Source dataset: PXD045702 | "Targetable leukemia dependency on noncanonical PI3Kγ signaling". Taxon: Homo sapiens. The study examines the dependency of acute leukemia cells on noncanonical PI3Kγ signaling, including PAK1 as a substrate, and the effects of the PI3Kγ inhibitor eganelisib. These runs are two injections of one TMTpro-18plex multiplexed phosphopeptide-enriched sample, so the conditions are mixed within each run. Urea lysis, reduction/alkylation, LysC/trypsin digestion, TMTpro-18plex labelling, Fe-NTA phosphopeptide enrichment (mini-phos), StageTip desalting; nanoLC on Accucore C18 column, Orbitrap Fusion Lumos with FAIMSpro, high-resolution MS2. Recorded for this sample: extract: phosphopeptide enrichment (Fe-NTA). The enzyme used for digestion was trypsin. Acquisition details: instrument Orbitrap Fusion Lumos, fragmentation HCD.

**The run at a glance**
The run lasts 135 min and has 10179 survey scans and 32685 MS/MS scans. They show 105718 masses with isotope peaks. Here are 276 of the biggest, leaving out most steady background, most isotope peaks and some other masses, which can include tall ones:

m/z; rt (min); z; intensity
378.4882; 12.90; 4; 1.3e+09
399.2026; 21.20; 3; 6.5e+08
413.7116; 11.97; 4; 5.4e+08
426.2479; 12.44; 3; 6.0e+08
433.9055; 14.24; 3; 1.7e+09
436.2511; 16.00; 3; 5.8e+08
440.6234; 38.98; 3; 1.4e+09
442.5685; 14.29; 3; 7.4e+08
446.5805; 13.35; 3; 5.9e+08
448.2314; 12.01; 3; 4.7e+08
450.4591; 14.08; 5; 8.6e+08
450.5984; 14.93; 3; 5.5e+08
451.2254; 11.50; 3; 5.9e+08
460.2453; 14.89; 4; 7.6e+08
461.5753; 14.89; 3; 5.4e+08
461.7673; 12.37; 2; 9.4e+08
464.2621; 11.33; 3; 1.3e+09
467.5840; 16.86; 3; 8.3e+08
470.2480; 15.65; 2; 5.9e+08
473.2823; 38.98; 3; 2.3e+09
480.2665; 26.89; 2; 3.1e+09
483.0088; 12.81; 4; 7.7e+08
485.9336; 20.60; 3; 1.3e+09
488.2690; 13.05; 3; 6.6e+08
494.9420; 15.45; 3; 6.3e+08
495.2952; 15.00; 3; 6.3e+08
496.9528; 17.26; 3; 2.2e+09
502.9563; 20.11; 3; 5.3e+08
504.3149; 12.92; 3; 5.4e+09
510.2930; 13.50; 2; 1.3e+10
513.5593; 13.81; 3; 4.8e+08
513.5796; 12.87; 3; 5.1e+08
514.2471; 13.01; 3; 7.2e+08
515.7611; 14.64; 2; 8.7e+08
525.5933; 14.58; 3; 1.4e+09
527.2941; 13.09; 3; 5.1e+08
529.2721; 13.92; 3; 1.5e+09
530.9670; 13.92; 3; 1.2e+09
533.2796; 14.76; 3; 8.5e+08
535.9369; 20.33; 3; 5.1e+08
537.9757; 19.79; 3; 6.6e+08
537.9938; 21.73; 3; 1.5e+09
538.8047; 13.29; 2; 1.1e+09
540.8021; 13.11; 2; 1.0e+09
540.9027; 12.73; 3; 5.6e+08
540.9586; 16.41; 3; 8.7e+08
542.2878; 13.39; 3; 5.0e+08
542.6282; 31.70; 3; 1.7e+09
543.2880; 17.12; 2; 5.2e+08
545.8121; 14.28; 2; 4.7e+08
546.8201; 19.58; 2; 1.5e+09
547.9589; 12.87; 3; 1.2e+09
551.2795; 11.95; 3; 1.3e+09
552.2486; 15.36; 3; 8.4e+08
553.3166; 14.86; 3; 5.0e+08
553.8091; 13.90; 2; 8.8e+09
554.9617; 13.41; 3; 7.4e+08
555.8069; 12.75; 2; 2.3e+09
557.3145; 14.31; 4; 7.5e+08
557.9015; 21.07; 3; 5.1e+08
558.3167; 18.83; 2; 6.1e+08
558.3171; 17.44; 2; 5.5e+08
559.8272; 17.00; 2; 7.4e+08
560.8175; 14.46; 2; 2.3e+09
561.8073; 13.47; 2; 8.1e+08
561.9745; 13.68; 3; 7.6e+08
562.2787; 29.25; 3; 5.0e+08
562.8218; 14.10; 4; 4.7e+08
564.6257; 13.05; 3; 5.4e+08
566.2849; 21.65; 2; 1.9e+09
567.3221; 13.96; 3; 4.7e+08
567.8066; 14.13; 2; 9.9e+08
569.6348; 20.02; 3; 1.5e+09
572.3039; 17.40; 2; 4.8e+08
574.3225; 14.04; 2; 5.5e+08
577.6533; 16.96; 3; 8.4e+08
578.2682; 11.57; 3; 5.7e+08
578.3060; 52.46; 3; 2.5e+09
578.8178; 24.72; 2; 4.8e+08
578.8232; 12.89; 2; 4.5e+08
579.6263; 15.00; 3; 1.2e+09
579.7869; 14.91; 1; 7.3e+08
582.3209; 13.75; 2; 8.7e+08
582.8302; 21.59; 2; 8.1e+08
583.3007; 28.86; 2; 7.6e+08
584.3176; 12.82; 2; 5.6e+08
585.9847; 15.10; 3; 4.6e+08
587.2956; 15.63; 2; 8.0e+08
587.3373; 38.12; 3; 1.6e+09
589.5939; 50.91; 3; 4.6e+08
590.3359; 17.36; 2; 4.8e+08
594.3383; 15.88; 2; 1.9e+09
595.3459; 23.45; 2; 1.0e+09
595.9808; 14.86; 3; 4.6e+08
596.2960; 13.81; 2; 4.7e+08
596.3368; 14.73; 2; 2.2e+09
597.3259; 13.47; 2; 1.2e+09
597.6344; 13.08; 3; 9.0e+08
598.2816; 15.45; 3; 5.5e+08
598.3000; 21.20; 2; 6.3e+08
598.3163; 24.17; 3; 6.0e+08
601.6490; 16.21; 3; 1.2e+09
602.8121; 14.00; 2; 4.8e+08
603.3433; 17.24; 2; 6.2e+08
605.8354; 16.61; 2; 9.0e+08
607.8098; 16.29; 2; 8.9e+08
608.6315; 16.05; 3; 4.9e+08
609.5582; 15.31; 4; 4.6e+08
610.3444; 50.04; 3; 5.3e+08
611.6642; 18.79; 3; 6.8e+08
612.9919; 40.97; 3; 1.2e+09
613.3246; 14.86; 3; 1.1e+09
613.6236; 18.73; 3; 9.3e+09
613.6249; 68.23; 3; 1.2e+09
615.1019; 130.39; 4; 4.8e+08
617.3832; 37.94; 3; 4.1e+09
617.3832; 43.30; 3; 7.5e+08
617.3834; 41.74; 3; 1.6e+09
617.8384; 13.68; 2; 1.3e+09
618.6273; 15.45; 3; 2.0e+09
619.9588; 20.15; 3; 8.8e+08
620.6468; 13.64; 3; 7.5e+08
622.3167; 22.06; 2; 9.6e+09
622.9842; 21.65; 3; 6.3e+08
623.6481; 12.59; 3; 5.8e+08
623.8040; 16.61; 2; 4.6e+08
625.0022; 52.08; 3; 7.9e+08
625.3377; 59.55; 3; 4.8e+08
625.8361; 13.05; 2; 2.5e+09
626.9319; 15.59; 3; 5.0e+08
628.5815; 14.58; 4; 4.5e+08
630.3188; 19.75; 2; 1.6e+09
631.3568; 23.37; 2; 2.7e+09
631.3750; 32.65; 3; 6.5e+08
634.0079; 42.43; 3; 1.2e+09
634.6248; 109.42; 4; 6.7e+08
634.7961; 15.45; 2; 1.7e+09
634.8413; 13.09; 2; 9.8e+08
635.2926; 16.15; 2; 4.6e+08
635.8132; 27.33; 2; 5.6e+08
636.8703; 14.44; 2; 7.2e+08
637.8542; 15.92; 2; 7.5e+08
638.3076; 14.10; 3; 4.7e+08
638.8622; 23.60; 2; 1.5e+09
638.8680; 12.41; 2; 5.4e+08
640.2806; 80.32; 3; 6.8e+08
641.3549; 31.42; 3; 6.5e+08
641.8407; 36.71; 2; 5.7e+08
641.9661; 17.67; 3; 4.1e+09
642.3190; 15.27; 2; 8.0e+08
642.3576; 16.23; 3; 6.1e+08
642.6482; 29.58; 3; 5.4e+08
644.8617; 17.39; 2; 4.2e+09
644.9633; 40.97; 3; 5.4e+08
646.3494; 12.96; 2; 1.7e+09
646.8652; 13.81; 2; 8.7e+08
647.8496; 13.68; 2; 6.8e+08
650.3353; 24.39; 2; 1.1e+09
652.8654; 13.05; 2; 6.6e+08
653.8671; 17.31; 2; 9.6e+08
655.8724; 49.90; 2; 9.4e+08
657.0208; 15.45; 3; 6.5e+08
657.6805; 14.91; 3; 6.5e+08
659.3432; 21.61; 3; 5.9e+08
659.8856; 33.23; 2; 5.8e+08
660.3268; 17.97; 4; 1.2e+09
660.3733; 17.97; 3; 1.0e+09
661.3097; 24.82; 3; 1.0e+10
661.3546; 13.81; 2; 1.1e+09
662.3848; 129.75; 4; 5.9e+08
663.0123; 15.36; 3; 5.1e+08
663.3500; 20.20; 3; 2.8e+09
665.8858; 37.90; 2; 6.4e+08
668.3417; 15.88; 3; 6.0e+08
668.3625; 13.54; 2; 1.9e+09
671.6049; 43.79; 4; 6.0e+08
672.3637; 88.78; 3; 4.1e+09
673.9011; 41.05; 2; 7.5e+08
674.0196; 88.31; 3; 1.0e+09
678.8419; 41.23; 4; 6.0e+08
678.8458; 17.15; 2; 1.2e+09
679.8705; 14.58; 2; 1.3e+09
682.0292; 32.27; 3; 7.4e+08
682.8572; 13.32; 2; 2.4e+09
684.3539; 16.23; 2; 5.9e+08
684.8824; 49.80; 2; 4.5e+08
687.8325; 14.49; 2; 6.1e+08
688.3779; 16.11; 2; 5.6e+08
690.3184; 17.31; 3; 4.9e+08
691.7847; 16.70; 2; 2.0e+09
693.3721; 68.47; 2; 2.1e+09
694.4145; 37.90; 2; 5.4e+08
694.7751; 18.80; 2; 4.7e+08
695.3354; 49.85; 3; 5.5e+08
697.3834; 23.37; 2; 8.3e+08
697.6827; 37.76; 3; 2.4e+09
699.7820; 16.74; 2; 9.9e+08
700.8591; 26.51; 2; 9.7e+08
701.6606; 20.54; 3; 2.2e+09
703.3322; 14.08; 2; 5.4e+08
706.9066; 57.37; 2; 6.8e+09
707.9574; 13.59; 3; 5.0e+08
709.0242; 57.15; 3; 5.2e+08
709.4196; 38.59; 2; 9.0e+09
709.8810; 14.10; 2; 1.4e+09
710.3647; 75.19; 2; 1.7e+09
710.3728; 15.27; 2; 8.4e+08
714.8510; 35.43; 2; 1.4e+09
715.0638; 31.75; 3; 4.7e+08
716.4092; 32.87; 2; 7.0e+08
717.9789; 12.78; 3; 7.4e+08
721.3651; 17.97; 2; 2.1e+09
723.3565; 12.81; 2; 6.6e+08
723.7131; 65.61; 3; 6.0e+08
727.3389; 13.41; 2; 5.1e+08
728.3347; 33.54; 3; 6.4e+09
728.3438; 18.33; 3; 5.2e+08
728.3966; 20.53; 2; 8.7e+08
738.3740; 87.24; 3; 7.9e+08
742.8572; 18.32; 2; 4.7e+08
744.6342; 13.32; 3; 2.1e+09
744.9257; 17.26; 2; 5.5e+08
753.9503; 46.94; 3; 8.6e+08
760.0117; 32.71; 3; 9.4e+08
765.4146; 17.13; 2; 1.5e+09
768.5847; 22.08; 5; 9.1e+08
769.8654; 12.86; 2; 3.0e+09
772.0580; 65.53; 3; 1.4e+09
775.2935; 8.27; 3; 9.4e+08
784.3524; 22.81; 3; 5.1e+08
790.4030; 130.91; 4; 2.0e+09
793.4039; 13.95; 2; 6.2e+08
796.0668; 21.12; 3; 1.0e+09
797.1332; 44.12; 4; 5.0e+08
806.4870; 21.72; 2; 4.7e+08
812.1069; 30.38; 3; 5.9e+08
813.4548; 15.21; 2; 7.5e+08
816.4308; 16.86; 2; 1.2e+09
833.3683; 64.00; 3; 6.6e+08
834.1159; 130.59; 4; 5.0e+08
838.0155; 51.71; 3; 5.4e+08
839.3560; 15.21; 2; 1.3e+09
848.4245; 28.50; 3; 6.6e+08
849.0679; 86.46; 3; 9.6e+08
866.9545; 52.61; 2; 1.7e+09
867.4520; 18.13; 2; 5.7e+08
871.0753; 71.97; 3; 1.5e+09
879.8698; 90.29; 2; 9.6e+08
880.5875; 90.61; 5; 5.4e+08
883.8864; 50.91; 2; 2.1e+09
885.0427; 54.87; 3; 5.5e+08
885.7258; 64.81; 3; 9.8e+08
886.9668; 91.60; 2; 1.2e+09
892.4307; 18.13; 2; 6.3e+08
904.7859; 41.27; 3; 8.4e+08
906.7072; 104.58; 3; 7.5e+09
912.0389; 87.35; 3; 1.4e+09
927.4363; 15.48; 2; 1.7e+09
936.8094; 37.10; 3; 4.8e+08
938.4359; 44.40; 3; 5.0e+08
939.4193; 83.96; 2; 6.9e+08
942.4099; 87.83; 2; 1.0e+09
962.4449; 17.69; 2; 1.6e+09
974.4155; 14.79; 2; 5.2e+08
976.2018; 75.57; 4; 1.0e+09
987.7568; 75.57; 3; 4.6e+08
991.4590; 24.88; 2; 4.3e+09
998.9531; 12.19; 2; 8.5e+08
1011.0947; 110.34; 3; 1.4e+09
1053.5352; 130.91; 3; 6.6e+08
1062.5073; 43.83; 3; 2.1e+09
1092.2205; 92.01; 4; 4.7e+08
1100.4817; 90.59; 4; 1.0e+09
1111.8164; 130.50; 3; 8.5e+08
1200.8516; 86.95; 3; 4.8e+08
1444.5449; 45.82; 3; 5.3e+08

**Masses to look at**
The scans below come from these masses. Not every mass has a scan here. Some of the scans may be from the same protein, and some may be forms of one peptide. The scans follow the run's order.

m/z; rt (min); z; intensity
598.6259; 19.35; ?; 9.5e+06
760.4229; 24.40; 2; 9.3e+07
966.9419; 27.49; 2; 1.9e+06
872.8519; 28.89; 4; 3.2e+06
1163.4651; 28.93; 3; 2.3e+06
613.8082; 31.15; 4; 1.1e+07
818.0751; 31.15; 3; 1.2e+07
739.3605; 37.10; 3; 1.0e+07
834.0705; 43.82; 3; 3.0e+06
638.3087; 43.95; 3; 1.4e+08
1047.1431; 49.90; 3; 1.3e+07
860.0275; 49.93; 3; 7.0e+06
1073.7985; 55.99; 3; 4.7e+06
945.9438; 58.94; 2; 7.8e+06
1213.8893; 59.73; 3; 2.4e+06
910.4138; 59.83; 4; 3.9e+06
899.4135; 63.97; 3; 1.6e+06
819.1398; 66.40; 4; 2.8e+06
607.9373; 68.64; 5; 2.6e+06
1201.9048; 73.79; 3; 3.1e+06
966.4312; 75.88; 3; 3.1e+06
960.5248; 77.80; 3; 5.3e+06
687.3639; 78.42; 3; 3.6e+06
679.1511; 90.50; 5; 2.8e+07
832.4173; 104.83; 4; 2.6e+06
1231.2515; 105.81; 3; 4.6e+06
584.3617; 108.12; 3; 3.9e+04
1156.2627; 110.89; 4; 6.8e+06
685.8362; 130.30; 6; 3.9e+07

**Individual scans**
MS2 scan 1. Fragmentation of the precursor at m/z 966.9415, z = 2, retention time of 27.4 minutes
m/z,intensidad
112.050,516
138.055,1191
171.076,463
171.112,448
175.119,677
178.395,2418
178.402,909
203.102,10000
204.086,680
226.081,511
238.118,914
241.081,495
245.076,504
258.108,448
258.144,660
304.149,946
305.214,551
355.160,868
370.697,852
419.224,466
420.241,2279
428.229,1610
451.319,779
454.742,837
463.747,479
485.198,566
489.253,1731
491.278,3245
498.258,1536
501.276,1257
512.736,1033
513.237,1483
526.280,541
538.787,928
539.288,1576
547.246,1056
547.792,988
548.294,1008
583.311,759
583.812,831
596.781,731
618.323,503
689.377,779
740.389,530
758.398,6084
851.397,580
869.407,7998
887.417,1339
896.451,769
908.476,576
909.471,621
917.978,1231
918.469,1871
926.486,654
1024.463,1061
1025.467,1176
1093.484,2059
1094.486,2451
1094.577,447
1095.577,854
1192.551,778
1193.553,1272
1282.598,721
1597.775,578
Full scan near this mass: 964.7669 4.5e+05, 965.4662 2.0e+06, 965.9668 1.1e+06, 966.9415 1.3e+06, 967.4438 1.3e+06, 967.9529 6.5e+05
Peak labels:
ion	m/z
y2	203.102
y3	304.149
b1	420.241
b2	491.278
b4	689.377
b7	1024.463
b5-98	758.398
b7-98	926.486
b8-18	1093.484
b9-18	1192.551
int(ASV)	258.144
cleaved tag	305.214
b7 iso1	1025.467
b8-18 iso1	1094.486
Peptide: (tmtpro)-DAPTS(ph)PASVASSSSTPS, probability 0.90

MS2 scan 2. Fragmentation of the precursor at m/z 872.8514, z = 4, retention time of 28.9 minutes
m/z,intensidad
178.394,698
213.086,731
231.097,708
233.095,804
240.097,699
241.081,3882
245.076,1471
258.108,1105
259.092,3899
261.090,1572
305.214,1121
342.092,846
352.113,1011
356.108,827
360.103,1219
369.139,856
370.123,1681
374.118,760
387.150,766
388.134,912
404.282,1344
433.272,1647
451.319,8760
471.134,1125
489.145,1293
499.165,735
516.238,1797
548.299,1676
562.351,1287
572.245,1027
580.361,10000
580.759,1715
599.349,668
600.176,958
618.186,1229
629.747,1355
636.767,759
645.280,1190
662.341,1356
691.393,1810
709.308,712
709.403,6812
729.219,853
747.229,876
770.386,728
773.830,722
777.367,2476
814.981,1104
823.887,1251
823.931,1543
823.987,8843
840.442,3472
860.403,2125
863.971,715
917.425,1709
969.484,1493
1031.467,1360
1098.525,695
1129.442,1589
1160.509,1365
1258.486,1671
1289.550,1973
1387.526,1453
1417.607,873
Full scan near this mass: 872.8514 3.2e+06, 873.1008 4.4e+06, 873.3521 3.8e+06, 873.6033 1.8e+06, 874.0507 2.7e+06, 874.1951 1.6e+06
Peak labels:
ion	m/z
y1	451.319
y2	580.361
y3	709.403
y4	840.442
y5	969.484
y6	1098.525
b1	433.272
b2	548.299
b3	662.341
b4	777.367
b7	1129.442
b8	1258.486
b9	1387.526
y2-18	562.351
y3-18	691.393
b5-98	860.403
b6-98	917.425
b7-98	1031.467
b8-98	1160.509
b9-98	1289.550
b10-98	1417.607
int(EE-28)	231.097
int(EM-28)	233.095
int(EQ-18)	240.097
int(EE-18)	241.081
int(ED)	245.076
int(EQ)	258.108
int(EE)	259.092
int(EM)	261.090
int(EDD-18)	342.092
int(EED-18)	356.108
int(EDD)	360.103
int(EEQ-18)	369.139
int(EEE-18)	370.123
int(EED)	374.118
int(EEQ)	387.150
int(EEE)	388.134
int(EEDD)	489.145
cleaved tag	305.214
Peptide: (tmtpro)-QDNDT(ph)GNEEQEEEEDDEEEMEEK(tmtpro), probability 0.99

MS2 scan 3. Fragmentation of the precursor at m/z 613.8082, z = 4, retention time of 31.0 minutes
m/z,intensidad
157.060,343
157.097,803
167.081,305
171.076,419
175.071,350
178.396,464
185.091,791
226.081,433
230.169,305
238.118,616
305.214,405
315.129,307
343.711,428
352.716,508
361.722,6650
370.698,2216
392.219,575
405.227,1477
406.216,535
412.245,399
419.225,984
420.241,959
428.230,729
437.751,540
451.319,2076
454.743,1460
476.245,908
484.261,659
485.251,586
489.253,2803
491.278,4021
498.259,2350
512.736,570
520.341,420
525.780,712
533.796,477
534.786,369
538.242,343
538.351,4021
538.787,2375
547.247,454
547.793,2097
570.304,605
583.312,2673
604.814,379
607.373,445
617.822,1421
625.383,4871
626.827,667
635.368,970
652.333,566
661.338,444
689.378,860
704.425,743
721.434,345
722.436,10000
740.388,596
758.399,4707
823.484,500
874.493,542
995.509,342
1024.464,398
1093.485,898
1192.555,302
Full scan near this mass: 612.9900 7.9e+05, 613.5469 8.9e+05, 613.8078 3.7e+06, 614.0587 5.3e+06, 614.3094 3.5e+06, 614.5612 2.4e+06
Compared with scan 1, this peptide measures about 519.34 Da heavier. The peaks in common include scan 1's b1, b2, b4 and b7. Moved by the same mass: that scan's y2 to 722.436 (y4 here), y3 to 823.484 (y5 here).
Peak labels:
ion	m/z
y1	451.319
y2	538.351
y3	625.383
y4	722.436
y4^2+	361.722
y5	823.484
y5^2+	412.245
b1	420.241
b2	491.278
b4	689.378
b7	1024.464
y2-18	520.341
y3-18	607.373
y4-18	704.425
y4-18^2+	352.716
b5-98	758.399
b8-18	1093.485
b9-18	1192.555
int(SS-18)	157.060
int(PS-28)	157.097
int(PS-18)	167.081
int(SS)	175.071
int(PS)	185.091
cleaved tag	305.214
Peptide: (tmtpro)-DAPTS(ph)PASVASSSSTPSSK(tmtpro), probability 0.98

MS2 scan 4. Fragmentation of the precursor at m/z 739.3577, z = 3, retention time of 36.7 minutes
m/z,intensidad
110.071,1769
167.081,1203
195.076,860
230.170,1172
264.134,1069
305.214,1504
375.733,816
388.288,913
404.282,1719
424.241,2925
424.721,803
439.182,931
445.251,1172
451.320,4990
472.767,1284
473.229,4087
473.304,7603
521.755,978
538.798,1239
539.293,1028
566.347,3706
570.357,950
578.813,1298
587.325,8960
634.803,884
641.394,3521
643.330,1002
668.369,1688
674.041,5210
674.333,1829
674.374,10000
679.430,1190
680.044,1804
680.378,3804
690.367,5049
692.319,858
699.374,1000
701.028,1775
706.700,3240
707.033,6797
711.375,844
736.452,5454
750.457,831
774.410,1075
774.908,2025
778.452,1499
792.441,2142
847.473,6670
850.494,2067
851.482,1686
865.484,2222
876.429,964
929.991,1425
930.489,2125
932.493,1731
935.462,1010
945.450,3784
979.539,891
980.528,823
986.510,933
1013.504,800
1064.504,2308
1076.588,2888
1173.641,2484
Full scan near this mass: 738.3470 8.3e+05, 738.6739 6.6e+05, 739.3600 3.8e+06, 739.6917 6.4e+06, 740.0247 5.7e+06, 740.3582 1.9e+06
Peak labels:
ion	m/z
y1	451.320
y2	566.347
y3	679.430
y4	736.452
y5	850.494
y6	979.539
y7	1076.588
y7^2+	538.798
y8	1173.641
y8^2+	587.325
b1	404.282
b5	876.429
y8-17^2+	578.813
y10-98^2+	690.367
y12-98^2+	774.410
b2-98	473.304
b3-98	570.357
b4-98	641.394
b5-98	778.452
b6-98	945.450
b6-98^2+	473.229
b7-98^2+	521.755
b9-98^2+	634.803
prec-98^3+	706.700
H immonium	110.071
cleaved tag	305.214
prec-98^3+ iso1	707.033
Peptide: (tmtpro)-VS(ph)PAHS(ph)PPENGLDK(tmtpro), probability 0.99

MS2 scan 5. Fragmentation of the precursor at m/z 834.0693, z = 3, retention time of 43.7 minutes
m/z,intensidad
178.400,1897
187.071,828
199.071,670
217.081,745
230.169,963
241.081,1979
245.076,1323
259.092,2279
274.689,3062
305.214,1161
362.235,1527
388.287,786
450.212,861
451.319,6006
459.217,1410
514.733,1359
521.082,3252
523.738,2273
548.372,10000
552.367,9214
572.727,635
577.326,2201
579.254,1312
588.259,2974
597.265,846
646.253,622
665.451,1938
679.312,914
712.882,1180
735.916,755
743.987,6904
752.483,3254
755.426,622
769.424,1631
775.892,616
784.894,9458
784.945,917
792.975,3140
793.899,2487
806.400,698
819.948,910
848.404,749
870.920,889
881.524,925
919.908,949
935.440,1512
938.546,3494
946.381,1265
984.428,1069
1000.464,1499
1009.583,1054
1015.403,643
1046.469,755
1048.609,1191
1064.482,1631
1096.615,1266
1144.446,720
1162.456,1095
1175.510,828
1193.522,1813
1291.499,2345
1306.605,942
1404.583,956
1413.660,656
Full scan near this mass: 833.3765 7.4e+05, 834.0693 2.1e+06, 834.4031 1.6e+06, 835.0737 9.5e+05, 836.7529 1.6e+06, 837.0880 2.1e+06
Peak labels:
ion	m/z
y1	451.319
y2	552.367
y3	665.451
y4	752.483
y5	881.524
y6	938.546
y7	1009.583
y8	1096.615
b1	362.235
b3	577.326
b6	946.381
b8	1162.456
b9	1291.499
b10	1404.583
b6-98	848.404
b7-98	935.440
b7-18	1015.403
b8-98	1064.482
b8-18	1144.446
b9-98	1193.522
b10-98	1306.605
cleaved tag	305.214
Peptide: (tmtpro)-GTNS(ph)SDSEELSAGESITK(tmtpro), probability 0.65; or (tmtpro)-GTNSS(ph)DSEELSAGESITK(tmtpro), probability 0.35
The doubt is over which residue is modified.

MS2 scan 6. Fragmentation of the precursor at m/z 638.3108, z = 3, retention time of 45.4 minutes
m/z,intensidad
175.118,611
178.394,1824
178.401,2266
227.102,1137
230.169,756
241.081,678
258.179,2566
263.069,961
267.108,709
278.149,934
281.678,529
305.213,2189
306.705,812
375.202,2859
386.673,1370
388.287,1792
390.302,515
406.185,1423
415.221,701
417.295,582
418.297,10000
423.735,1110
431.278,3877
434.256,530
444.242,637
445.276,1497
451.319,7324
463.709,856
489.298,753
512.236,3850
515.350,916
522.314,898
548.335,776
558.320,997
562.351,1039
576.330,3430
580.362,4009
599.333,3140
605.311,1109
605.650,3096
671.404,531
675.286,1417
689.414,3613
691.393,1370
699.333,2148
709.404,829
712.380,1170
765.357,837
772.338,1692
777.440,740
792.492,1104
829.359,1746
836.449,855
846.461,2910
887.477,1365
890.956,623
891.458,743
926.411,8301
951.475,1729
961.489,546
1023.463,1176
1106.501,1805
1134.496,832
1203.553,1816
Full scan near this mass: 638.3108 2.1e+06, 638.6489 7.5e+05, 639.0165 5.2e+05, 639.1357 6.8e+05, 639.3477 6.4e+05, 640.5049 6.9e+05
Peak labels:
ion	m/z
y1	175.118
y3	406.185
y6	675.286
y7	772.338
y7^2+	386.673
y8	829.359
y9	926.411
y9^2+	463.709
y10	1023.463
y10^2+	512.236
b1	418.297
b2	515.350
y11-98	1106.501
y12-98	1203.553
y14-98^2+	699.333
b5-98	792.492
a1	390.302
prec-98^3+	605.650
cleaved tag	305.213
Peptide: (tmtpro)-LPPPT(ph)PPGPPGDAC(cam)R, probability 0.90

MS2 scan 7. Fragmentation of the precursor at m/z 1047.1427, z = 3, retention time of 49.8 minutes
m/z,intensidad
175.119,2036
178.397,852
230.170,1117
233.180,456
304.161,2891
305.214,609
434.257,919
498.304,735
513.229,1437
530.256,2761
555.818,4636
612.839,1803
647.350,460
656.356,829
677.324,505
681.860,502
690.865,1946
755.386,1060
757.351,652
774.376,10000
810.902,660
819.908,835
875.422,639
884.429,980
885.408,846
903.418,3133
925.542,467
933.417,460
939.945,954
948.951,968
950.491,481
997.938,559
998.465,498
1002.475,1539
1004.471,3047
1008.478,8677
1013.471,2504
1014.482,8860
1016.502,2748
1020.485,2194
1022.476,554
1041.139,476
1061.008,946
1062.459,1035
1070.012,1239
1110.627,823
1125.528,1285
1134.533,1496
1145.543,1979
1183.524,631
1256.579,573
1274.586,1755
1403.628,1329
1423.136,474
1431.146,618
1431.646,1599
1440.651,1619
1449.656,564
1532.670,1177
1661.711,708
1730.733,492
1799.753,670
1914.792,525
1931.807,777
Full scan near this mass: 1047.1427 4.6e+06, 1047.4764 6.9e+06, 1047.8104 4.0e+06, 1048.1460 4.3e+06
Peak labels:
ion	m/z
y1	175.119
y2	304.161
y4	530.256
y5	677.324
y6	774.376
y7	903.418
y8	1016.502
y9	1145.543
y10	1274.586
y11	1403.628
y12	1532.670
y13	1661.711
b1	434.257
b3^2+	498.304
b4	1110.627
b4^2+	555.818
b5^2+	612.839
b6^2+	656.356
b10^2+	933.417
b11^2+	997.938
b12^2+	1062.459
b14^2+	1183.524
y4-17	513.229
y6-17	757.351
y7-18	885.408
y10-18	1256.579
y14-98	1730.733
y16-98	1931.807
b6-18^2+	647.350
b7-98^2+	690.865
b8-98^2+	755.386
b9-98^2+	819.908
b10-98^2+	884.429
b11-98^2+	948.951
b12-98^2+	1013.471
b13-98^2+	1070.012
b14-98^2+	1134.533
prec-98^3+	1014.482
prec-18^3+	1041.139
cleaved tag	305.214
Peptide: (tmtpro)-EK(tmtpro)EDNSS(ph)EEEEEIEPFPEER, probability 0.75; or (tmtpro)-EK(tmtpro)EDNS(ph)SEEEEEIEPFPEER, probability 0.25
The doubt is over which residue is modified.

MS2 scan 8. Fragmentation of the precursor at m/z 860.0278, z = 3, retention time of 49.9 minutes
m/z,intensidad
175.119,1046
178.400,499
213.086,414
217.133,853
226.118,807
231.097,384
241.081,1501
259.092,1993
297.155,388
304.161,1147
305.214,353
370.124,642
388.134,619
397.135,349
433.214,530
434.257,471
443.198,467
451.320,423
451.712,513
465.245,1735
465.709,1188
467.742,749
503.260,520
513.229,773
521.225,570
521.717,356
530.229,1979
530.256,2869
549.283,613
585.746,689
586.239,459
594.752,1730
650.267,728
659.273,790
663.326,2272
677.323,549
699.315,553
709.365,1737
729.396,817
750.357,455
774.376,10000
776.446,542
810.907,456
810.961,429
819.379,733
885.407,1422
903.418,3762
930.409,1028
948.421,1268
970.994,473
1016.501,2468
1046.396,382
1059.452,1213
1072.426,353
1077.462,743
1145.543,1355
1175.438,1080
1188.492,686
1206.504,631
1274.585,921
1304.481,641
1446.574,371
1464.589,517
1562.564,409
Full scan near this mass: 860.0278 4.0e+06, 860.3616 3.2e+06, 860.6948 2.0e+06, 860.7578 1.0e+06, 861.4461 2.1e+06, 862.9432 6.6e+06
Peak labels:
ion	m/z
y1	175.119
y2	304.161
y4	530.256
y5	677.323
y6	774.376
y7	903.418
y8	1016.501
y9	1145.543
y10	1274.585
b1	434.257
b2	549.283
b3	663.326
b4	750.357
b6	1046.396
b7	1175.438
b8	1304.481
b10	1562.564
y4-17	513.229
y7-18	885.407
b5-98	819.379
b6-98	948.421
b7-98	1077.462
b8-98	1206.504
b10-98	1464.589
int(EE-28)	231.097
int(EE-18)	241.081
int(EE)	259.092
int(EEE-18)	370.124
int(EEE)	388.134
cleaved tag	305.214
Peptide: (tmtpro)-EDNSS(ph)EEEEEIEPFPEER, probability 0.95; or (tmtpro)-EDNS(ph)SEEEEEIEPFPEER, probability 0.05
The doubt is over which residue is modified.

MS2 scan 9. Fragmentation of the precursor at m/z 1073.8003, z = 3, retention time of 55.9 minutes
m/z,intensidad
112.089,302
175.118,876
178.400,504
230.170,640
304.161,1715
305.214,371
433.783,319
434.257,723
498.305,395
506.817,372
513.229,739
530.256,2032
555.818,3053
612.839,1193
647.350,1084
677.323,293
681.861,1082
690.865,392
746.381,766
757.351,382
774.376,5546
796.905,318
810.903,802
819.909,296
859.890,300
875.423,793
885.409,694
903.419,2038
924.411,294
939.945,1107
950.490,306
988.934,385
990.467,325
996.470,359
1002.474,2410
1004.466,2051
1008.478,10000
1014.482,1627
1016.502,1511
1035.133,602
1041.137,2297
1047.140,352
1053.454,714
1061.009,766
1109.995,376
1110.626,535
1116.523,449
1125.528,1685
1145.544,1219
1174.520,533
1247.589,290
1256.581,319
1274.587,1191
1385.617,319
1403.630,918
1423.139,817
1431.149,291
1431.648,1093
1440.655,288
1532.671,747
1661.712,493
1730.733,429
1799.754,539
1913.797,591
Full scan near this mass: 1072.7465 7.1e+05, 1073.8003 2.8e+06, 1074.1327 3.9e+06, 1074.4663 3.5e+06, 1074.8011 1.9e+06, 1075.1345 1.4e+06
Compared with scan 8, this peptide measures about 641.32 Da heavier. The peaks in common include scan 8's y2, y4, y5, y6, y7, y8, y9 and y10.
Peak labels:
ion	m/z
y1	175.118
y2	304.161
y4	530.256
y5	677.323
y6	774.376
y7	903.419
y8	1016.502
y9	1145.544
y10	1274.587
y11	1403.630
y12	1532.671
y13	1661.712
b1	434.257
b2^2+	433.783
b3^2+	498.305
b4	1110.626
b4^2+	555.818
b5^2+	612.839
y4-17	513.229
y6-17	757.351
y7-18	885.409
y10-18	1256.581
y11-18	1385.617
y14-98	1730.733
b6-98^2+	647.350
b9-98^2+	859.890
b10-98^2+	924.411
b11-98^2+	988.934
b12-98^2+	1053.454
b13-98^2+	1109.995
b14-98^2+	1174.520
prec-98^3+	1041.137
cleaved tag	305.214
Peptide: (tmtpro)-EK(tmtpro)EDNS(ph)S(ph)EEEEEIEPFPEER, probability 0.99

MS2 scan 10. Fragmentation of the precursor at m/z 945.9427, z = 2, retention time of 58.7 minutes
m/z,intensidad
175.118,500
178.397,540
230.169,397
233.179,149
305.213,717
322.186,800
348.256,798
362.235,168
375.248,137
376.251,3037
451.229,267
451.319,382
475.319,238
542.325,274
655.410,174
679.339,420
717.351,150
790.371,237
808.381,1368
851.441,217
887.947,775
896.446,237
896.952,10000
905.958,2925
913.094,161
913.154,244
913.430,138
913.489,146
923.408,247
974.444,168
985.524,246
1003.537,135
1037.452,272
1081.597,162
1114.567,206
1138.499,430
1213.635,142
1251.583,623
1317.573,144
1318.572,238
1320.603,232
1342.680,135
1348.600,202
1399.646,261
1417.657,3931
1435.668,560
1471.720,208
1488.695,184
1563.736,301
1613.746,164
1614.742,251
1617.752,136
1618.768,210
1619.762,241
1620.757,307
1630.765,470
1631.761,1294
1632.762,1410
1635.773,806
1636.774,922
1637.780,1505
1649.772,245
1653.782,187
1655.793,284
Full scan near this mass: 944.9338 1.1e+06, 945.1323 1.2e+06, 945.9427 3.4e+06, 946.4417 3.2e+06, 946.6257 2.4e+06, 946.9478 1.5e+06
Peak labels:
ion	m/z
y1	175.118
y2	322.186
y3	451.229
y5	679.339
y6	808.381
y7	923.408
y8	1037.452
y9	1138.499
y10	1251.583
b1	376.251
y6-18	790.371
y11-98	1320.603
y12-98	1417.657
b3-98	542.325
b4-98	655.410
b7-98	985.524
b8-98	1114.567
b9-98	1213.635
b10-98	1342.680
b11-98	1471.720
a1	348.256
prec-98^2+	896.952
cleaved tag	305.213
Peptide: (tmtpro)-APS(ph)LTNDEVEEFR, probability 0.99

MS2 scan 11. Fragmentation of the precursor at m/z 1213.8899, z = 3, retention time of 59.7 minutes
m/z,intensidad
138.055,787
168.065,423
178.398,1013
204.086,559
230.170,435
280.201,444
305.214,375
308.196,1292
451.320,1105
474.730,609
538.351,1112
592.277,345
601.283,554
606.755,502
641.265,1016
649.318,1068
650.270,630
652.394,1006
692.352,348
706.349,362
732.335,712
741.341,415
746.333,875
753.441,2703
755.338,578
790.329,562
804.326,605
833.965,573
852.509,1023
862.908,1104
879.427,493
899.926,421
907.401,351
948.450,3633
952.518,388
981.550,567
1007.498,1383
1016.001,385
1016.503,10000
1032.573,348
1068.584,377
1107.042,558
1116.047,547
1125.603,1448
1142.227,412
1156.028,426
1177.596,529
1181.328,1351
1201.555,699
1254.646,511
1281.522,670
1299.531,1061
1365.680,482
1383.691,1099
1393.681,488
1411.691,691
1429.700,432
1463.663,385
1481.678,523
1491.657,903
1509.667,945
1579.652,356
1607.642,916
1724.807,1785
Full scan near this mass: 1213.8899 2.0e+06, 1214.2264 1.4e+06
Peak labels:
ion	m/z
y1	451.320
y2	538.351
y3	652.394
y4	753.441
y5	852.509
y6	981.550
y7	1068.584
y8	1125.603
y9	1254.646
y10	1383.691
y10^2+	692.352
y13	1724.807
y13^2+	862.908
y16^2+	1016.503
b4	879.427
b10	1607.642
b10^2+	804.326
y10-18	1365.680
y11-17	1481.678
y11-17^2+	741.341
y16-18^2+	1007.498
b5-98	948.450
b5-98^2+	474.730
b7-98^2+	606.755
b8-98	1299.531
b8-98^2+	650.270
b10-98	1509.667
b10-98^2+	755.338
a10	1579.652
int(PLP)	308.196
int(PPLPED)	649.318
cleaved tag	305.214
Peptide: (tmtpro)-EREC(cam)S(ph)PS(ph)SPLPPLPEDEEGSEVTNSK(tmtpro) isolated at M+1, probability 0.70; or (tmtpro)-EREC(cam)S(ph)PSS(ph)PLPPLPEDEEGSEVTNSK(tmtpro) isolated at M+1, probability 0.30
The doubt is over which residue is modified.

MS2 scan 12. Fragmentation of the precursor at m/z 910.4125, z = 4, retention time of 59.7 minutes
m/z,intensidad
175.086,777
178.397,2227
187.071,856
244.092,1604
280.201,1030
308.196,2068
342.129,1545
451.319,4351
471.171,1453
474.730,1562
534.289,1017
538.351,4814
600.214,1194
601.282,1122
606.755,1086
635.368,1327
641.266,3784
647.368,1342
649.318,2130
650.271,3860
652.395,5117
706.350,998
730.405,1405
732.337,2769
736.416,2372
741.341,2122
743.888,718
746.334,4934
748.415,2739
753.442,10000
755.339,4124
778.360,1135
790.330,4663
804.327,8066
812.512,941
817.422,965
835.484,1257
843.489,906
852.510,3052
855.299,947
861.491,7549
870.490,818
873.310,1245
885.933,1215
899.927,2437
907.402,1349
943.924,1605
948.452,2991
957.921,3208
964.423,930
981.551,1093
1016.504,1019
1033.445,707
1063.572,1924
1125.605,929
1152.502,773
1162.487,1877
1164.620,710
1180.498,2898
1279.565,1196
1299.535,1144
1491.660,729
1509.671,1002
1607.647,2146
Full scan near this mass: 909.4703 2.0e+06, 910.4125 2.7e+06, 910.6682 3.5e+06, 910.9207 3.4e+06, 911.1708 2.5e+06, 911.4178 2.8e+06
Peak labels:
ion	m/z
y1	451.319
y2	538.351
y3	652.395
y4	753.442
y5	852.510
y6	981.551
y8	1125.605
y16^2+	1016.504
b10	1607.647
b10^2+	804.327
b13^2+	957.921
y3-17	635.368
y4-17	736.416
y5-17	835.484
y11-17^2+	741.341
b5-98	948.452
b5-98^2+	474.730
b7-98^2+	606.755
b8-98	1299.535
b8-98^2+	650.271
b10-98	1509.671
b10-98^2+	755.339
int(EG)	187.071
int(PLP)	308.196
int(PED)	342.129
int(PEDE)	471.171
int(PPLPE)	534.289
int(PEDEE)	600.214
int(PPLPED)	649.318
Peptide: (tmtpro)-EREC(cam)S(ph)PS(ph)SPLPPLPEDEEGSEVTNSK(tmtpro), probability 0.60; or (tmtpro)-EREC(cam)S(ph)PSS(ph)PLPPLPEDEEGSEVTNSK(tmtpro), probability 0.30
The doubt is over which residue is modified.

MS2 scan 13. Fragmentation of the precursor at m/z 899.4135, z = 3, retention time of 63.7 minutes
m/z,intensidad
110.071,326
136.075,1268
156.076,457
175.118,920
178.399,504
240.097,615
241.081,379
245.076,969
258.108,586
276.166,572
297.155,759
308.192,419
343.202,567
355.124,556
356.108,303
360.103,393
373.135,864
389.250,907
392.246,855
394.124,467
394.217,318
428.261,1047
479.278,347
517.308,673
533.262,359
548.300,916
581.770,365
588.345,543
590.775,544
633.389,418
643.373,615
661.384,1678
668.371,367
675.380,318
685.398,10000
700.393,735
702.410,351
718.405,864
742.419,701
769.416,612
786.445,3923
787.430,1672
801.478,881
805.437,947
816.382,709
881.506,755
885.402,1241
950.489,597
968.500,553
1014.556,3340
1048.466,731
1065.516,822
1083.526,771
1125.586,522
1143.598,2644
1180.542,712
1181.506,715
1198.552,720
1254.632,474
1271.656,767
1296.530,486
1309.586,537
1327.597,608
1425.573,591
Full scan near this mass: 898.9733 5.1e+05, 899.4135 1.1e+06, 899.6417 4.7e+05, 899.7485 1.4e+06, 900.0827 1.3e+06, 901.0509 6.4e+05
Peak labels:
ion	m/z
y1	175.118
y2	276.166
y3	389.250
y4	517.308
y5	588.345
y6	685.398
y6^2+	343.202
y7	786.445
y9	1014.556
y10	1143.598
y11	1271.656
b1	392.246
b2	479.278
b5	816.382
b8	1181.506
b9	1296.530
b10	1425.573
y6-17	668.371
y7-17	769.416
y10-18	1125.586
y11-17	1254.632
b3-98	548.300
b4-98	661.384
b5-98	718.405
b6-98	805.437
b6-18	885.402
b7-98	968.500
b7-18	1048.466
b8-98	1083.526
b9-98	1198.552
b10-98	1327.597
int(EQ-18)	240.097
int(DE)	245.076
int(EQ)	258.108
int(PAQ)	297.155
int(DEQ-18)	355.124
int(DDE)	360.103
int(DEQ)	373.135
int(YDD)	394.124
Y immonium	136.075
Peptide: (tmtpro)-SSS(ph)LGSYDDEQEDLTPAQLTR, probability 0.95

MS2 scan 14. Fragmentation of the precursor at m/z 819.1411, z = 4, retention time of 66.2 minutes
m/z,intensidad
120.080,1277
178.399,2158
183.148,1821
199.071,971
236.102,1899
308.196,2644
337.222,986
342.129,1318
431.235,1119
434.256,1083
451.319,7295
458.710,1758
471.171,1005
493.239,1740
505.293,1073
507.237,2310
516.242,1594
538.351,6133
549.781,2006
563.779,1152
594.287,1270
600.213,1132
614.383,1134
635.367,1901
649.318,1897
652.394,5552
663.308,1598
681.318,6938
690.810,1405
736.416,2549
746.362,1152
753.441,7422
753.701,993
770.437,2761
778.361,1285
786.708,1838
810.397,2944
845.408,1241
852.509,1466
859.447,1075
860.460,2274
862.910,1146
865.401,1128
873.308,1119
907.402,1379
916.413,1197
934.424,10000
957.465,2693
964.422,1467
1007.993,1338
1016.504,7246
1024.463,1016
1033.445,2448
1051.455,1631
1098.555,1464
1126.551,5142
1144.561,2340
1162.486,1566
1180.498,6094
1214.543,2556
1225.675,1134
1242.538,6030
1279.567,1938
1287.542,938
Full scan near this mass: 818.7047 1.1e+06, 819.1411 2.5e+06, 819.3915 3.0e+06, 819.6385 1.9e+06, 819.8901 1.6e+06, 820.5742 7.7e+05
Peak labels:
ion	m/z
y1	451.319
y2	538.351
y3	652.394
y4	753.441
y5	852.509
y13^2+	862.910
y16^2+	1016.504
b1	434.256
b2	594.287
b3	681.318
b5	865.401
b8	1242.538
y3-17	635.367
y4-17	736.416
y16-17^2+	1007.993
b3-18	663.308
b6-98	934.424
b8-98	1144.561
a8	1214.543
int(PLP)	308.196
int(PED)	342.129
int(PEDE)	471.171
int(PEDEE)	600.213
int(PPLPED)	649.318
Peptide: (tmtpro)-EC(cam)SPSS(ph)PLPPLPEDEEGSEVTNSK(tmtpro), probability 0.98

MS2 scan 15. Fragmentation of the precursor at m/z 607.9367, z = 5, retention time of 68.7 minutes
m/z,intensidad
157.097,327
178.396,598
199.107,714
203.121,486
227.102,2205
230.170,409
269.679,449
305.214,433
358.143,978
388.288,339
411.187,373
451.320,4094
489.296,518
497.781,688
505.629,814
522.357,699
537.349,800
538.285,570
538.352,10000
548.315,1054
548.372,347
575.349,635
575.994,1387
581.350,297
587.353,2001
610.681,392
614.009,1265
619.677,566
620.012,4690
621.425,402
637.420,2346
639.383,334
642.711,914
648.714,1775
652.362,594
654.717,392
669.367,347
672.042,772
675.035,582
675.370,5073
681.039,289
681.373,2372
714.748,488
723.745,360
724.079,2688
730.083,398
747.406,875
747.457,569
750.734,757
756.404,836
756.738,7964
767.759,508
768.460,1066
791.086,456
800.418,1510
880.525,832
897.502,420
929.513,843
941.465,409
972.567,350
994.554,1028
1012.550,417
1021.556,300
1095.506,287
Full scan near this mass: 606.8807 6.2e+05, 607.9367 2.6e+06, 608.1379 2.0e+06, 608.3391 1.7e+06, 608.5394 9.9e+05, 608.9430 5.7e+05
Peak labels:
ion	m/z
y1	451.320
y2	538.352
y2^2+	269.679
y3	637.420
y4	768.460
y5	897.502
y6	994.554
y6^2+	497.781
b4^2+	587.353
b7^3+	505.629
b8^3+	548.315
b10^2+	929.513
b10^3+	620.012
b11^3+	652.362
b12^2+	1021.556
b12^3+	681.373
b14^3+	756.738
b15^3+	800.418
b10-98^2+	880.525
b12-98^2+	972.567
b12-18^2+	1012.550
int(PE-28)	199.107
int(PE)	227.102
int(PEM)	358.143
int(PSPE)	411.187
cleaved tag	305.214
Peptide: (tmtpro)-RLS(ph)K(tmtpro)PPFQTNPSPEMVSK(tmtpro), probability 0.90; or (tmtpro)-RLSK(tmtpro)PPFQT(ph)NPSPEMVSK(tmtpro), probability 0.05
The doubt is over which residue is modified.

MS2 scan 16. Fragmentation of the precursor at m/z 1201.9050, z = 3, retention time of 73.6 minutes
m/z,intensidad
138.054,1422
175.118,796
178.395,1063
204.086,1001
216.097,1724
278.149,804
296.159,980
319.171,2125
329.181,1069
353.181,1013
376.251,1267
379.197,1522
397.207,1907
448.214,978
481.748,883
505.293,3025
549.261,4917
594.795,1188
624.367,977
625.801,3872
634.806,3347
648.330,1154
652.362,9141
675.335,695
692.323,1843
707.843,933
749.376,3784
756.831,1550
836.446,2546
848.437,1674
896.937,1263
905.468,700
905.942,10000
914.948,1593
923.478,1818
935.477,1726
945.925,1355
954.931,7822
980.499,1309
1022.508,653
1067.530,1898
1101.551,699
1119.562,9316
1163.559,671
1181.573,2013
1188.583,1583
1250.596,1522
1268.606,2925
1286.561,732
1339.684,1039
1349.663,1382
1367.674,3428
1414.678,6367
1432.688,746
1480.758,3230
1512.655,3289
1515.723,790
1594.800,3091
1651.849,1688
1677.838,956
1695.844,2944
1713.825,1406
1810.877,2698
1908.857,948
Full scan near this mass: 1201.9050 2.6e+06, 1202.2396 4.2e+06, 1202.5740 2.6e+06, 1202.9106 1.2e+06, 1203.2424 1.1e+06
Peak labels:
ion	m/z
y1	175.118
y3	319.171
y4	448.214
y5	549.261
y6	648.330
y7	749.376
y8	848.437
y9	935.477
y10	1022.508
y11	1119.562
y12	1286.561
y14	1512.655
y14^2+	756.831
y18	1908.857
y18^2+	954.931
b1	376.251
b2	505.293
b3	652.362
b5	836.446
b6	923.478
b7	980.499
b8	1067.530
b9	1181.573
b10	1268.606
b11	1367.674
b12	1480.758
b13	1594.800
b14	1695.844
y4-17^2+	216.097
y11-18	1101.551
y12-98	1188.583
y12-98^2+	594.795
y14-98	1414.678
y14-98^2+	707.843
y15-98	1515.723
y17-98	1713.825
y18-98	1810.877
y18-98^2+	905.942
y18-18^2+	945.925
b6-18	905.468
b9-18	1163.559
b10-18	1250.596
b11-18	1349.663
b14-18	1677.838
a3	624.367
a11	1339.684
int(TPP-18)	278.149
int(TPP)	296.159
int(LNT)	329.181
int(TPPT)	397.207
Peptide: (tmtpro)-AEFPSSGSNSVLNTPPTTPES(ph)PSSVTVTEGSR, probability 0.99

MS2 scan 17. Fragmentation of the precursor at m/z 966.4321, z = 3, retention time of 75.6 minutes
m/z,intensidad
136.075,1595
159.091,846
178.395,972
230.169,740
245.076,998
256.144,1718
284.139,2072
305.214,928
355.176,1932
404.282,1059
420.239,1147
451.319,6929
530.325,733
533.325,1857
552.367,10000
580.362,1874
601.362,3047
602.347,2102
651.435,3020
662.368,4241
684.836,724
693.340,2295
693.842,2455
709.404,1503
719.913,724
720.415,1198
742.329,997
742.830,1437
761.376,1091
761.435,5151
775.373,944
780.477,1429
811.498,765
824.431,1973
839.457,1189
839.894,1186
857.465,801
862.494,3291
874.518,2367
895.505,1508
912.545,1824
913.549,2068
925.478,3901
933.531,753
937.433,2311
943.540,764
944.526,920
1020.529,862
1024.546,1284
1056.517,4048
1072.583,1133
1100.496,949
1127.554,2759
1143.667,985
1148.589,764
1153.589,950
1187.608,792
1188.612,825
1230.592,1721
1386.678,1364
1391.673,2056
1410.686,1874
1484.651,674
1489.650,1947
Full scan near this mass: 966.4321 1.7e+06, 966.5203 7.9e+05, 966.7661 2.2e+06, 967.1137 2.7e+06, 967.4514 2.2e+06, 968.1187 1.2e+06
Peak labels:
ion	m/z
y1	451.319
y2	552.367
y3	651.435
y4	780.477
y5	895.505
y6	1024.546
y7	1153.589
b1	420.239
b2	533.325
b3	662.368
b4	761.435
b5	874.518
b6-98	943.540
b7-98	1072.583
b8-98	1187.608
Y immonium	136.075
cleaved tag	305.214
b8-98 iso1	1188.612
Peptide: (tmtpro)-DIEVLS(ph)EDT(ph)DYEEDEVTK(tmtpro), probability 0.95

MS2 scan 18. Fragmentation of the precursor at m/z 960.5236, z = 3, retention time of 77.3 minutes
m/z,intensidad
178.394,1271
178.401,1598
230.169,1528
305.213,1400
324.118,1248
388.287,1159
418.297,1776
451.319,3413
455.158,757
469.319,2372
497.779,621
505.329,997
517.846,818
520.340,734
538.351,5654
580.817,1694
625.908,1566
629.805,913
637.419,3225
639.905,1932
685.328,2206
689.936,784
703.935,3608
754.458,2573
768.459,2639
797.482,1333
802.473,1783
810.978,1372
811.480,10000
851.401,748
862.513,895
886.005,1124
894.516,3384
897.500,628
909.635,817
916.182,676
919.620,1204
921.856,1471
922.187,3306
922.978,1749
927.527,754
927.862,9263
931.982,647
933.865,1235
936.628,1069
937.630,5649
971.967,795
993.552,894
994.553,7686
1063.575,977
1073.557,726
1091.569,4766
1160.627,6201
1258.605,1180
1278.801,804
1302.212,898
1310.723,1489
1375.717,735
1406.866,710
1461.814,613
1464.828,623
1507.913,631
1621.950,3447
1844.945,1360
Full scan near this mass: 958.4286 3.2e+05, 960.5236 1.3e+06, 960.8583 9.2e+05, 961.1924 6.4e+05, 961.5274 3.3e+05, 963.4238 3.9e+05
Compared with scan 15, the neutral mass is about 156.10 Da lighter. The peaks in common include scan 15's y1, y2, y3, y4, y5, y6 and y6^2+.
Peak labels:
ion	m/z
y1	451.319
y2	538.351
y3	637.419
y4	768.459
y5	897.500
y6	994.553
y6^2+	497.779
y8	1258.605
y8^2+	629.805
y14^2+	971.967
b1	418.297
b2	505.329
b3	937.630
b3^2+	469.319
b4^2+	517.846
b6	1278.801
b6^2+	639.905
b7	1406.866
b7^2+	703.935
b8	1507.913
b8^2+	754.458
b9	1621.950
b9^2+	811.480
y2-18	520.340
y7-98	1063.575
y8-98	1160.627
y8-98^2+	580.817
y10-98	1375.717
y14-98	1844.945
y14-98^2+	922.978
b3-18	919.620
b9-18^2+	802.473
b11-98^2+	894.516
a3	909.635
prec-98^3+	927.862
int(PPFQTN)	685.328
cleaved tag	305.213
Peptide: (tmtpro)-LSK(tmtpro)PPFQTNPS(ph)PEMVSK(tmtpro), probability 0.99

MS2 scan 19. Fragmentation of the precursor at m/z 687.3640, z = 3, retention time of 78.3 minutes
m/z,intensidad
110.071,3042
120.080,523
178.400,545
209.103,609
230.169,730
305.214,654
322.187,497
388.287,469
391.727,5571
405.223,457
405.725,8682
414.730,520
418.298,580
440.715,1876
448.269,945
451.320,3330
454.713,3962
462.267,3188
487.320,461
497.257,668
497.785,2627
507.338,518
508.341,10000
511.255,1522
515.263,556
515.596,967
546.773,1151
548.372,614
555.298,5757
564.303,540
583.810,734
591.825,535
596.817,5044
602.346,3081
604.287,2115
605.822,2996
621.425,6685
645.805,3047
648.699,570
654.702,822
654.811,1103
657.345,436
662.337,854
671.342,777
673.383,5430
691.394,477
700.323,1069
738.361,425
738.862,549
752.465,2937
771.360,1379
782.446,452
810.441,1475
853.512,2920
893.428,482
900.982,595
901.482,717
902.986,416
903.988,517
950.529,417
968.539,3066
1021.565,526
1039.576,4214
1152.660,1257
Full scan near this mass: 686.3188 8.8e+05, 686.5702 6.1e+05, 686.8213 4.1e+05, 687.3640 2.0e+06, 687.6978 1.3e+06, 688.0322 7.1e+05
Peak labels:
ion	m/z
y1	451.320
y2	508.341
y3	621.425
y4	752.465
y5	853.512
y6	968.539
y7	1039.576
y8	1152.660
b1	418.298
b3	700.323
b4	771.360
b5^2+	454.713
b6^2+	511.255
b7^2+	546.773
b8^2+	604.287
b9^2+	654.811
y6-18	950.529
y7-18	1021.565
b2-98	487.320
b3-98	602.346
b4-98	673.383
b5-98	810.441
b5-98^2+	405.725
b6-98^2+	462.267
b7-98^2+	497.785
b8-98^2+	555.298
b9-98^2+	605.822
b9-18^2+	645.805
b10-98^2+	671.342
prec-98^3+	654.702
int(AH)	209.103
int(AHL)	322.187
H immonium	110.071
cleaved tag	305.214
Peptide: (tmtpro)-IS(ph)DAHLADTMIGK(tmtpro), probability 0.99

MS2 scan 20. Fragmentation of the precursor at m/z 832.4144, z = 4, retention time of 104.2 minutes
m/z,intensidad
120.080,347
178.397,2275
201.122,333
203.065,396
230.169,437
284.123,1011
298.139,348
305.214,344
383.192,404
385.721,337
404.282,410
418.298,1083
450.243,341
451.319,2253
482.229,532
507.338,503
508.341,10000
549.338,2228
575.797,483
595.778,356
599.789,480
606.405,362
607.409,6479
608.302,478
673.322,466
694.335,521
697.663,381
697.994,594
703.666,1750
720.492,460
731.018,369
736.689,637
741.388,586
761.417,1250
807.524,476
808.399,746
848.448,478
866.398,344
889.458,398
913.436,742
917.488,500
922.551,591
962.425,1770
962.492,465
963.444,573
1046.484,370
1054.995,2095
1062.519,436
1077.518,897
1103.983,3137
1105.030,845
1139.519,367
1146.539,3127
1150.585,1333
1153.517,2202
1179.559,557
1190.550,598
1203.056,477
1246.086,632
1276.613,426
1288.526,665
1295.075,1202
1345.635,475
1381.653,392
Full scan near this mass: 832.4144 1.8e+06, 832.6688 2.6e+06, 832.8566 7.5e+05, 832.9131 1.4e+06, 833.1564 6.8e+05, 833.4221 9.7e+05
Peak labels:
ion	m/z
y1	451.319
y2	508.341
y3	607.409
y4	720.492
y5	807.524
y6	922.551
b1	418.298
b2	549.338
b4	761.417
b5	848.448
b6	962.492
b7	1077.518
b14^2+	962.425
b17^2+	1103.983
b18^2+	1153.517
b19^2+	1203.056
b8-98	1146.539
b14-98^2+	913.436
b17-98^2+	1054.995
b21-18^2+	1295.075
int(SL)	201.122
int(DS)	203.065
int(EPG)	284.123
int(PAE)	298.139
int(PGEV)	383.192
cleaved tag	305.214
Peptide: (tmtpro)-IMPDSNDS(ph)PPAEREPGEVVDSLVGK(tmtpro), probability 0.99

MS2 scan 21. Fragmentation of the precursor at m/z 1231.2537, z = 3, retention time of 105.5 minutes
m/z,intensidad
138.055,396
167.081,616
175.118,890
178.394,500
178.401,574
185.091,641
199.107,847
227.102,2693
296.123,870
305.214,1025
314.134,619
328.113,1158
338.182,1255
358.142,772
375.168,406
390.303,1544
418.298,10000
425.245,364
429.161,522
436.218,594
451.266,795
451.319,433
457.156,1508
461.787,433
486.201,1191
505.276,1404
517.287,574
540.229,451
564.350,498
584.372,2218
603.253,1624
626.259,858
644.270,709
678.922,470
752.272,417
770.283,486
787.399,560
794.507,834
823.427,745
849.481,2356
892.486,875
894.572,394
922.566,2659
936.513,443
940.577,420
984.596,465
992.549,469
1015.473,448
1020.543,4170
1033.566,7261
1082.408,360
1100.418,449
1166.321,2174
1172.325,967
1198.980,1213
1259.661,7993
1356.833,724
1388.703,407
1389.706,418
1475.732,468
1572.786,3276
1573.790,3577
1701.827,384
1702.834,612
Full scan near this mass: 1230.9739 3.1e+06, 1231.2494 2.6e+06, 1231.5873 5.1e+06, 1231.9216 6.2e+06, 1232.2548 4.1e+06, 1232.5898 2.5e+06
Peak labels:
ion	m/z
y1	175.118
y2	338.182
y3	451.266
y4	564.350
y7	849.481
y7^2+	425.245
y8	936.513
y9	1033.566
y9^2+	517.287
y11	1259.661
y12	1388.703
y13	1475.732
y14	1572.786
y15	1701.827
b1	418.298
b5	892.486
b6	1020.543
b3-98	584.372
b5-98	794.507
b6-98	922.566
a1	390.303
a6	992.549
int(PS-18)	167.081
int(PS)	185.091
int(TP)	199.107
int(PE)	227.102
int(TPD-18)	296.123
int(TPD)	314.134
int(PDD)	328.113
int(PEM)	358.142
int(TPDD)	429.161
int(PDDE)	457.156
int(QPEM)	486.201
int(PSEPE)	540.229
int(PS(ph)PLQ)	603.253
int(PEMQGT)	644.270
cleaved tag	305.214
y12 iso1	1389.706
y14 iso1	1573.790
y15 iso1	1702.834
Peptide: (tmtpro)-IPS(ph)PLQPEMQGTPDDEPSEPEPSPSTLIYR, probability 0.99

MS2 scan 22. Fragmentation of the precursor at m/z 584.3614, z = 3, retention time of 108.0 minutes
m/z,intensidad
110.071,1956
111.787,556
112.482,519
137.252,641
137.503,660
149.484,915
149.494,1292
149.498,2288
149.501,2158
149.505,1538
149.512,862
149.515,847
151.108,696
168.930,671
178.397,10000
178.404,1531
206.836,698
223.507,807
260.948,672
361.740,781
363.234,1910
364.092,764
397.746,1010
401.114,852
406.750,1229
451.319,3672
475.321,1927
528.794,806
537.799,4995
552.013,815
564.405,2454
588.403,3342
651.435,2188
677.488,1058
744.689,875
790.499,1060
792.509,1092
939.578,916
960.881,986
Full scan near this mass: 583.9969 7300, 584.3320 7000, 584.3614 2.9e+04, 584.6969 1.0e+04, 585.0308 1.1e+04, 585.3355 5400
Peak labels:
ion	m/z
y1	451.319
y2	564.405
y3	677.488
y4	792.509
y5	939.578
b2	475.321
b3	588.403
b4^2+	363.234
b5^2+	406.750
b7^2+	537.799
b5-18^2+	397.746
b7-18^2+	528.794
H immonium	110.071
Peptide: (tmtpro)-GLLHSFDLLK(tmtpro), probability 0.99

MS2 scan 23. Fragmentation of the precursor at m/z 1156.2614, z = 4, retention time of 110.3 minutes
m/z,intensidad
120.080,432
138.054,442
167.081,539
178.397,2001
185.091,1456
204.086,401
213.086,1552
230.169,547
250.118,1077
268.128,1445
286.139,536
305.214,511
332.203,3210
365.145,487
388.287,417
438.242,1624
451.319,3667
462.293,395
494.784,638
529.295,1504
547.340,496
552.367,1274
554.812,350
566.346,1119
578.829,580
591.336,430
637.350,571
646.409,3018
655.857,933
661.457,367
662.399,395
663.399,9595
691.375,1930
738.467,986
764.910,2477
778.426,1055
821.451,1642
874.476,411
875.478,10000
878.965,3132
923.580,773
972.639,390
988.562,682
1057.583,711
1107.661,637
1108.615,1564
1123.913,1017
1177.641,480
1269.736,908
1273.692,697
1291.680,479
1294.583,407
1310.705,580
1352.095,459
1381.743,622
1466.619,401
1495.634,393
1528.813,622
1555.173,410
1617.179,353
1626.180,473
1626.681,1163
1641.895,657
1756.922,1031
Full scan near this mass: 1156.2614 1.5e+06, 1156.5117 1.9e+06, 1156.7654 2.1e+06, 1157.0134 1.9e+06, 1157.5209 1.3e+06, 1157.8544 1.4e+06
Peak labels:
ion	m/z
y1	451.319
y2	566.346
y3	663.399
y3^2+	332.203
y4	778.426
y5	875.478
y5^2+	438.242
y6	988.562
y6^2+	494.784
y9	1273.692
y9^2+	637.350
b3	923.580
b3^2+	462.293
b5^2+	591.336
b6	1310.705
b6^2+	655.857
b7	1381.743
b7^2+	691.375
b8	1528.813
b8^2+	764.910
b9	1641.895
b9^2+	821.451
b10	1756.922
b10^2+	878.965
b20-98^2+	1466.619
b23-98^2+	1626.180
int(PS-18)	167.081
int(PS)	185.091
int(DP)	213.086
int(PST-18)	268.128
int(PST)	286.139
F immonium	120.080
cleaved tag	305.214
b23-98^2+ iso1	1626.681
Peptide: (tmtpro)-AK(tmtpro)DEEEAFLDWS(ph)DDDDDDDDGFDPSTLPDPDK(tmtpro), probability 0.90

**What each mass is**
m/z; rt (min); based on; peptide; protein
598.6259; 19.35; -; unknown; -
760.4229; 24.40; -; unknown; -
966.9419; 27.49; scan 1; (tmtpro)-DAPTS(ph)PASVASSSSTPS; TLE3
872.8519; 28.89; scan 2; (tmtpro)-QDNDT(ph)GNEEQEEEEDDEEEMEEK(tmtpro); DDX10
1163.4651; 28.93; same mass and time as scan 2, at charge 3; (tmtpro)-QDNDT(ph)GNEEQEEEEDDEEEMEEK(tmtpro); DDX10
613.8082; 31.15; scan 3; (tmtpro)-DAPTS(ph)PASVASSSSTPSSK(tmtpro); TLE3
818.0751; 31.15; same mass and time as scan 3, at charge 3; (tmtpro)-DAPTS(ph)PASVASSSSTPSSK(tmtpro); TLE3
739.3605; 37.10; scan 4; (tmtpro)-VS(ph)PAHS(ph)PPENGLDK(tmtpro); TLE3
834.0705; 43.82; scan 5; (tmtpro)-GTNS(ph)SDSEELSAGESITK(tmtpro) (site uncertain); ARID4B
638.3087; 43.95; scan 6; (tmtpro)-LPPPT(ph)PPGPPGDAC(cam)R; LIN37
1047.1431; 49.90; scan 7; (tmtpro)-EK(tmtpro)EDNSS(ph)EEEEEIEPFPEER (site uncertain); ARID4B
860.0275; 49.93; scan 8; (tmtpro)-EDNSS(ph)EEEEEIEPFPEER (site uncertain); ARID4B
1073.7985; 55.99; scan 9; (tmtpro)-EK(tmtpro)EDNS(ph)S(ph)EEEEEIEPFPEER; ARID4B
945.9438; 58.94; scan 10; (tmtpro)-APS(ph)LTNDEVEEFR; DDX10
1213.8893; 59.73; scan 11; (tmtpro)-EREC(cam)S(ph)PS(ph)SPLPPLPEDEEGSEVTNSK(tmtpro) isolated at M+1 (site uncertain); LIN37
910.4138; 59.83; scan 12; (tmtpro)-EREC(cam)S(ph)PS(ph)SPLPPLPEDEEGSEVTNSK(tmtpro) (site uncertain); LIN37
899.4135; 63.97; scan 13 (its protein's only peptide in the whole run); (tmtpro)-SSS(ph)LGSYDDEQEDLTPAQLTR; FAM13A (rests on one peptide)
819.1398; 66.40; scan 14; (tmtpro)-EC(cam)SPSS(ph)PLPPLPEDEEGSEVTNSK(tmtpro); LIN37
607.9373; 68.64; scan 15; (tmtpro)-RLS(ph)K(tmtpro)PPFQTNPSPEMVSK(tmtpro) (site uncertain); ARID4B
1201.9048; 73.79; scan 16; (tmtpro)-AEFPSSGSNSVLNTPPTTPES(ph)PSSVTVTEGSR; ARID4B
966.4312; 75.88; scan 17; (tmtpro)-DIEVLS(ph)EDT(ph)DYEEDEVTK(tmtpro); ARID4B
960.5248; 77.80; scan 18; (tmtpro)-LSK(tmtpro)PPFQTNPS(ph)PEMVSK(tmtpro); ARID4B
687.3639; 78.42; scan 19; (tmtpro)-IS(ph)DAHLADTMIGK(tmtpro); SPIN1
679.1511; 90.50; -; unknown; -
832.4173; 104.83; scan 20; (tmtpro)-IMPDSNDS(ph)PPAEREPGEVVDSLVGK(tmtpro); SPIN1
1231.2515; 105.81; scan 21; (tmtpro)-IPS(ph)PLQPEMQGTPDDEPSEPEPSPSTLIYR; LIN37
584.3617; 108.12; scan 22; (tmtpro)-GLLHSFDLLK(tmtpro); EIF2A
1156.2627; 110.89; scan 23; (tmtpro)-AK(tmtpro)DEEEAFLDWS(ph)DDDDDDDDGFDPSTLPDPDK(tmtpro); DDX10
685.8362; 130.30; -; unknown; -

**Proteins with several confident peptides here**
- Scans 1, 3 and 4: 3 peptides of Transducin-like enhancer protein 3 (TLE3, Q04726). These scans cover residues 262-275 and 282-300 of its 772 residues.
- Scans 2, 10 and 23: 3 peptides of Probable ATP-dependent RNA helicase DDX10 (DDX10, Q13206). These scans cover residues 537-549, 573-595 and 769-800 of its 875 residues.
- Scans 5, 7, 8, 9, 15, 16, 17 and 18: 7 peptides of AT-rich interactive domain-containing protein 4B (ARID4B, Q4LE39). These scans cover residues 290-309, 664-681, 785-802, 1009-1040 and 1149-1166 of its 1312 residues.
- Scans 6, 11, 12, 14 and 21: 4 peptides of Protein lin-37 homolog (LIN37, Q96GY3). These scans cover residues 131-156, 163-177 and 180-209 of its 246 residues.
- Scans 19 and 20: 2 peptides of Spindlin-1 (SPIN1, Q9Y657). These scans cover residues 123-135 and 192-216 of its 262 residues.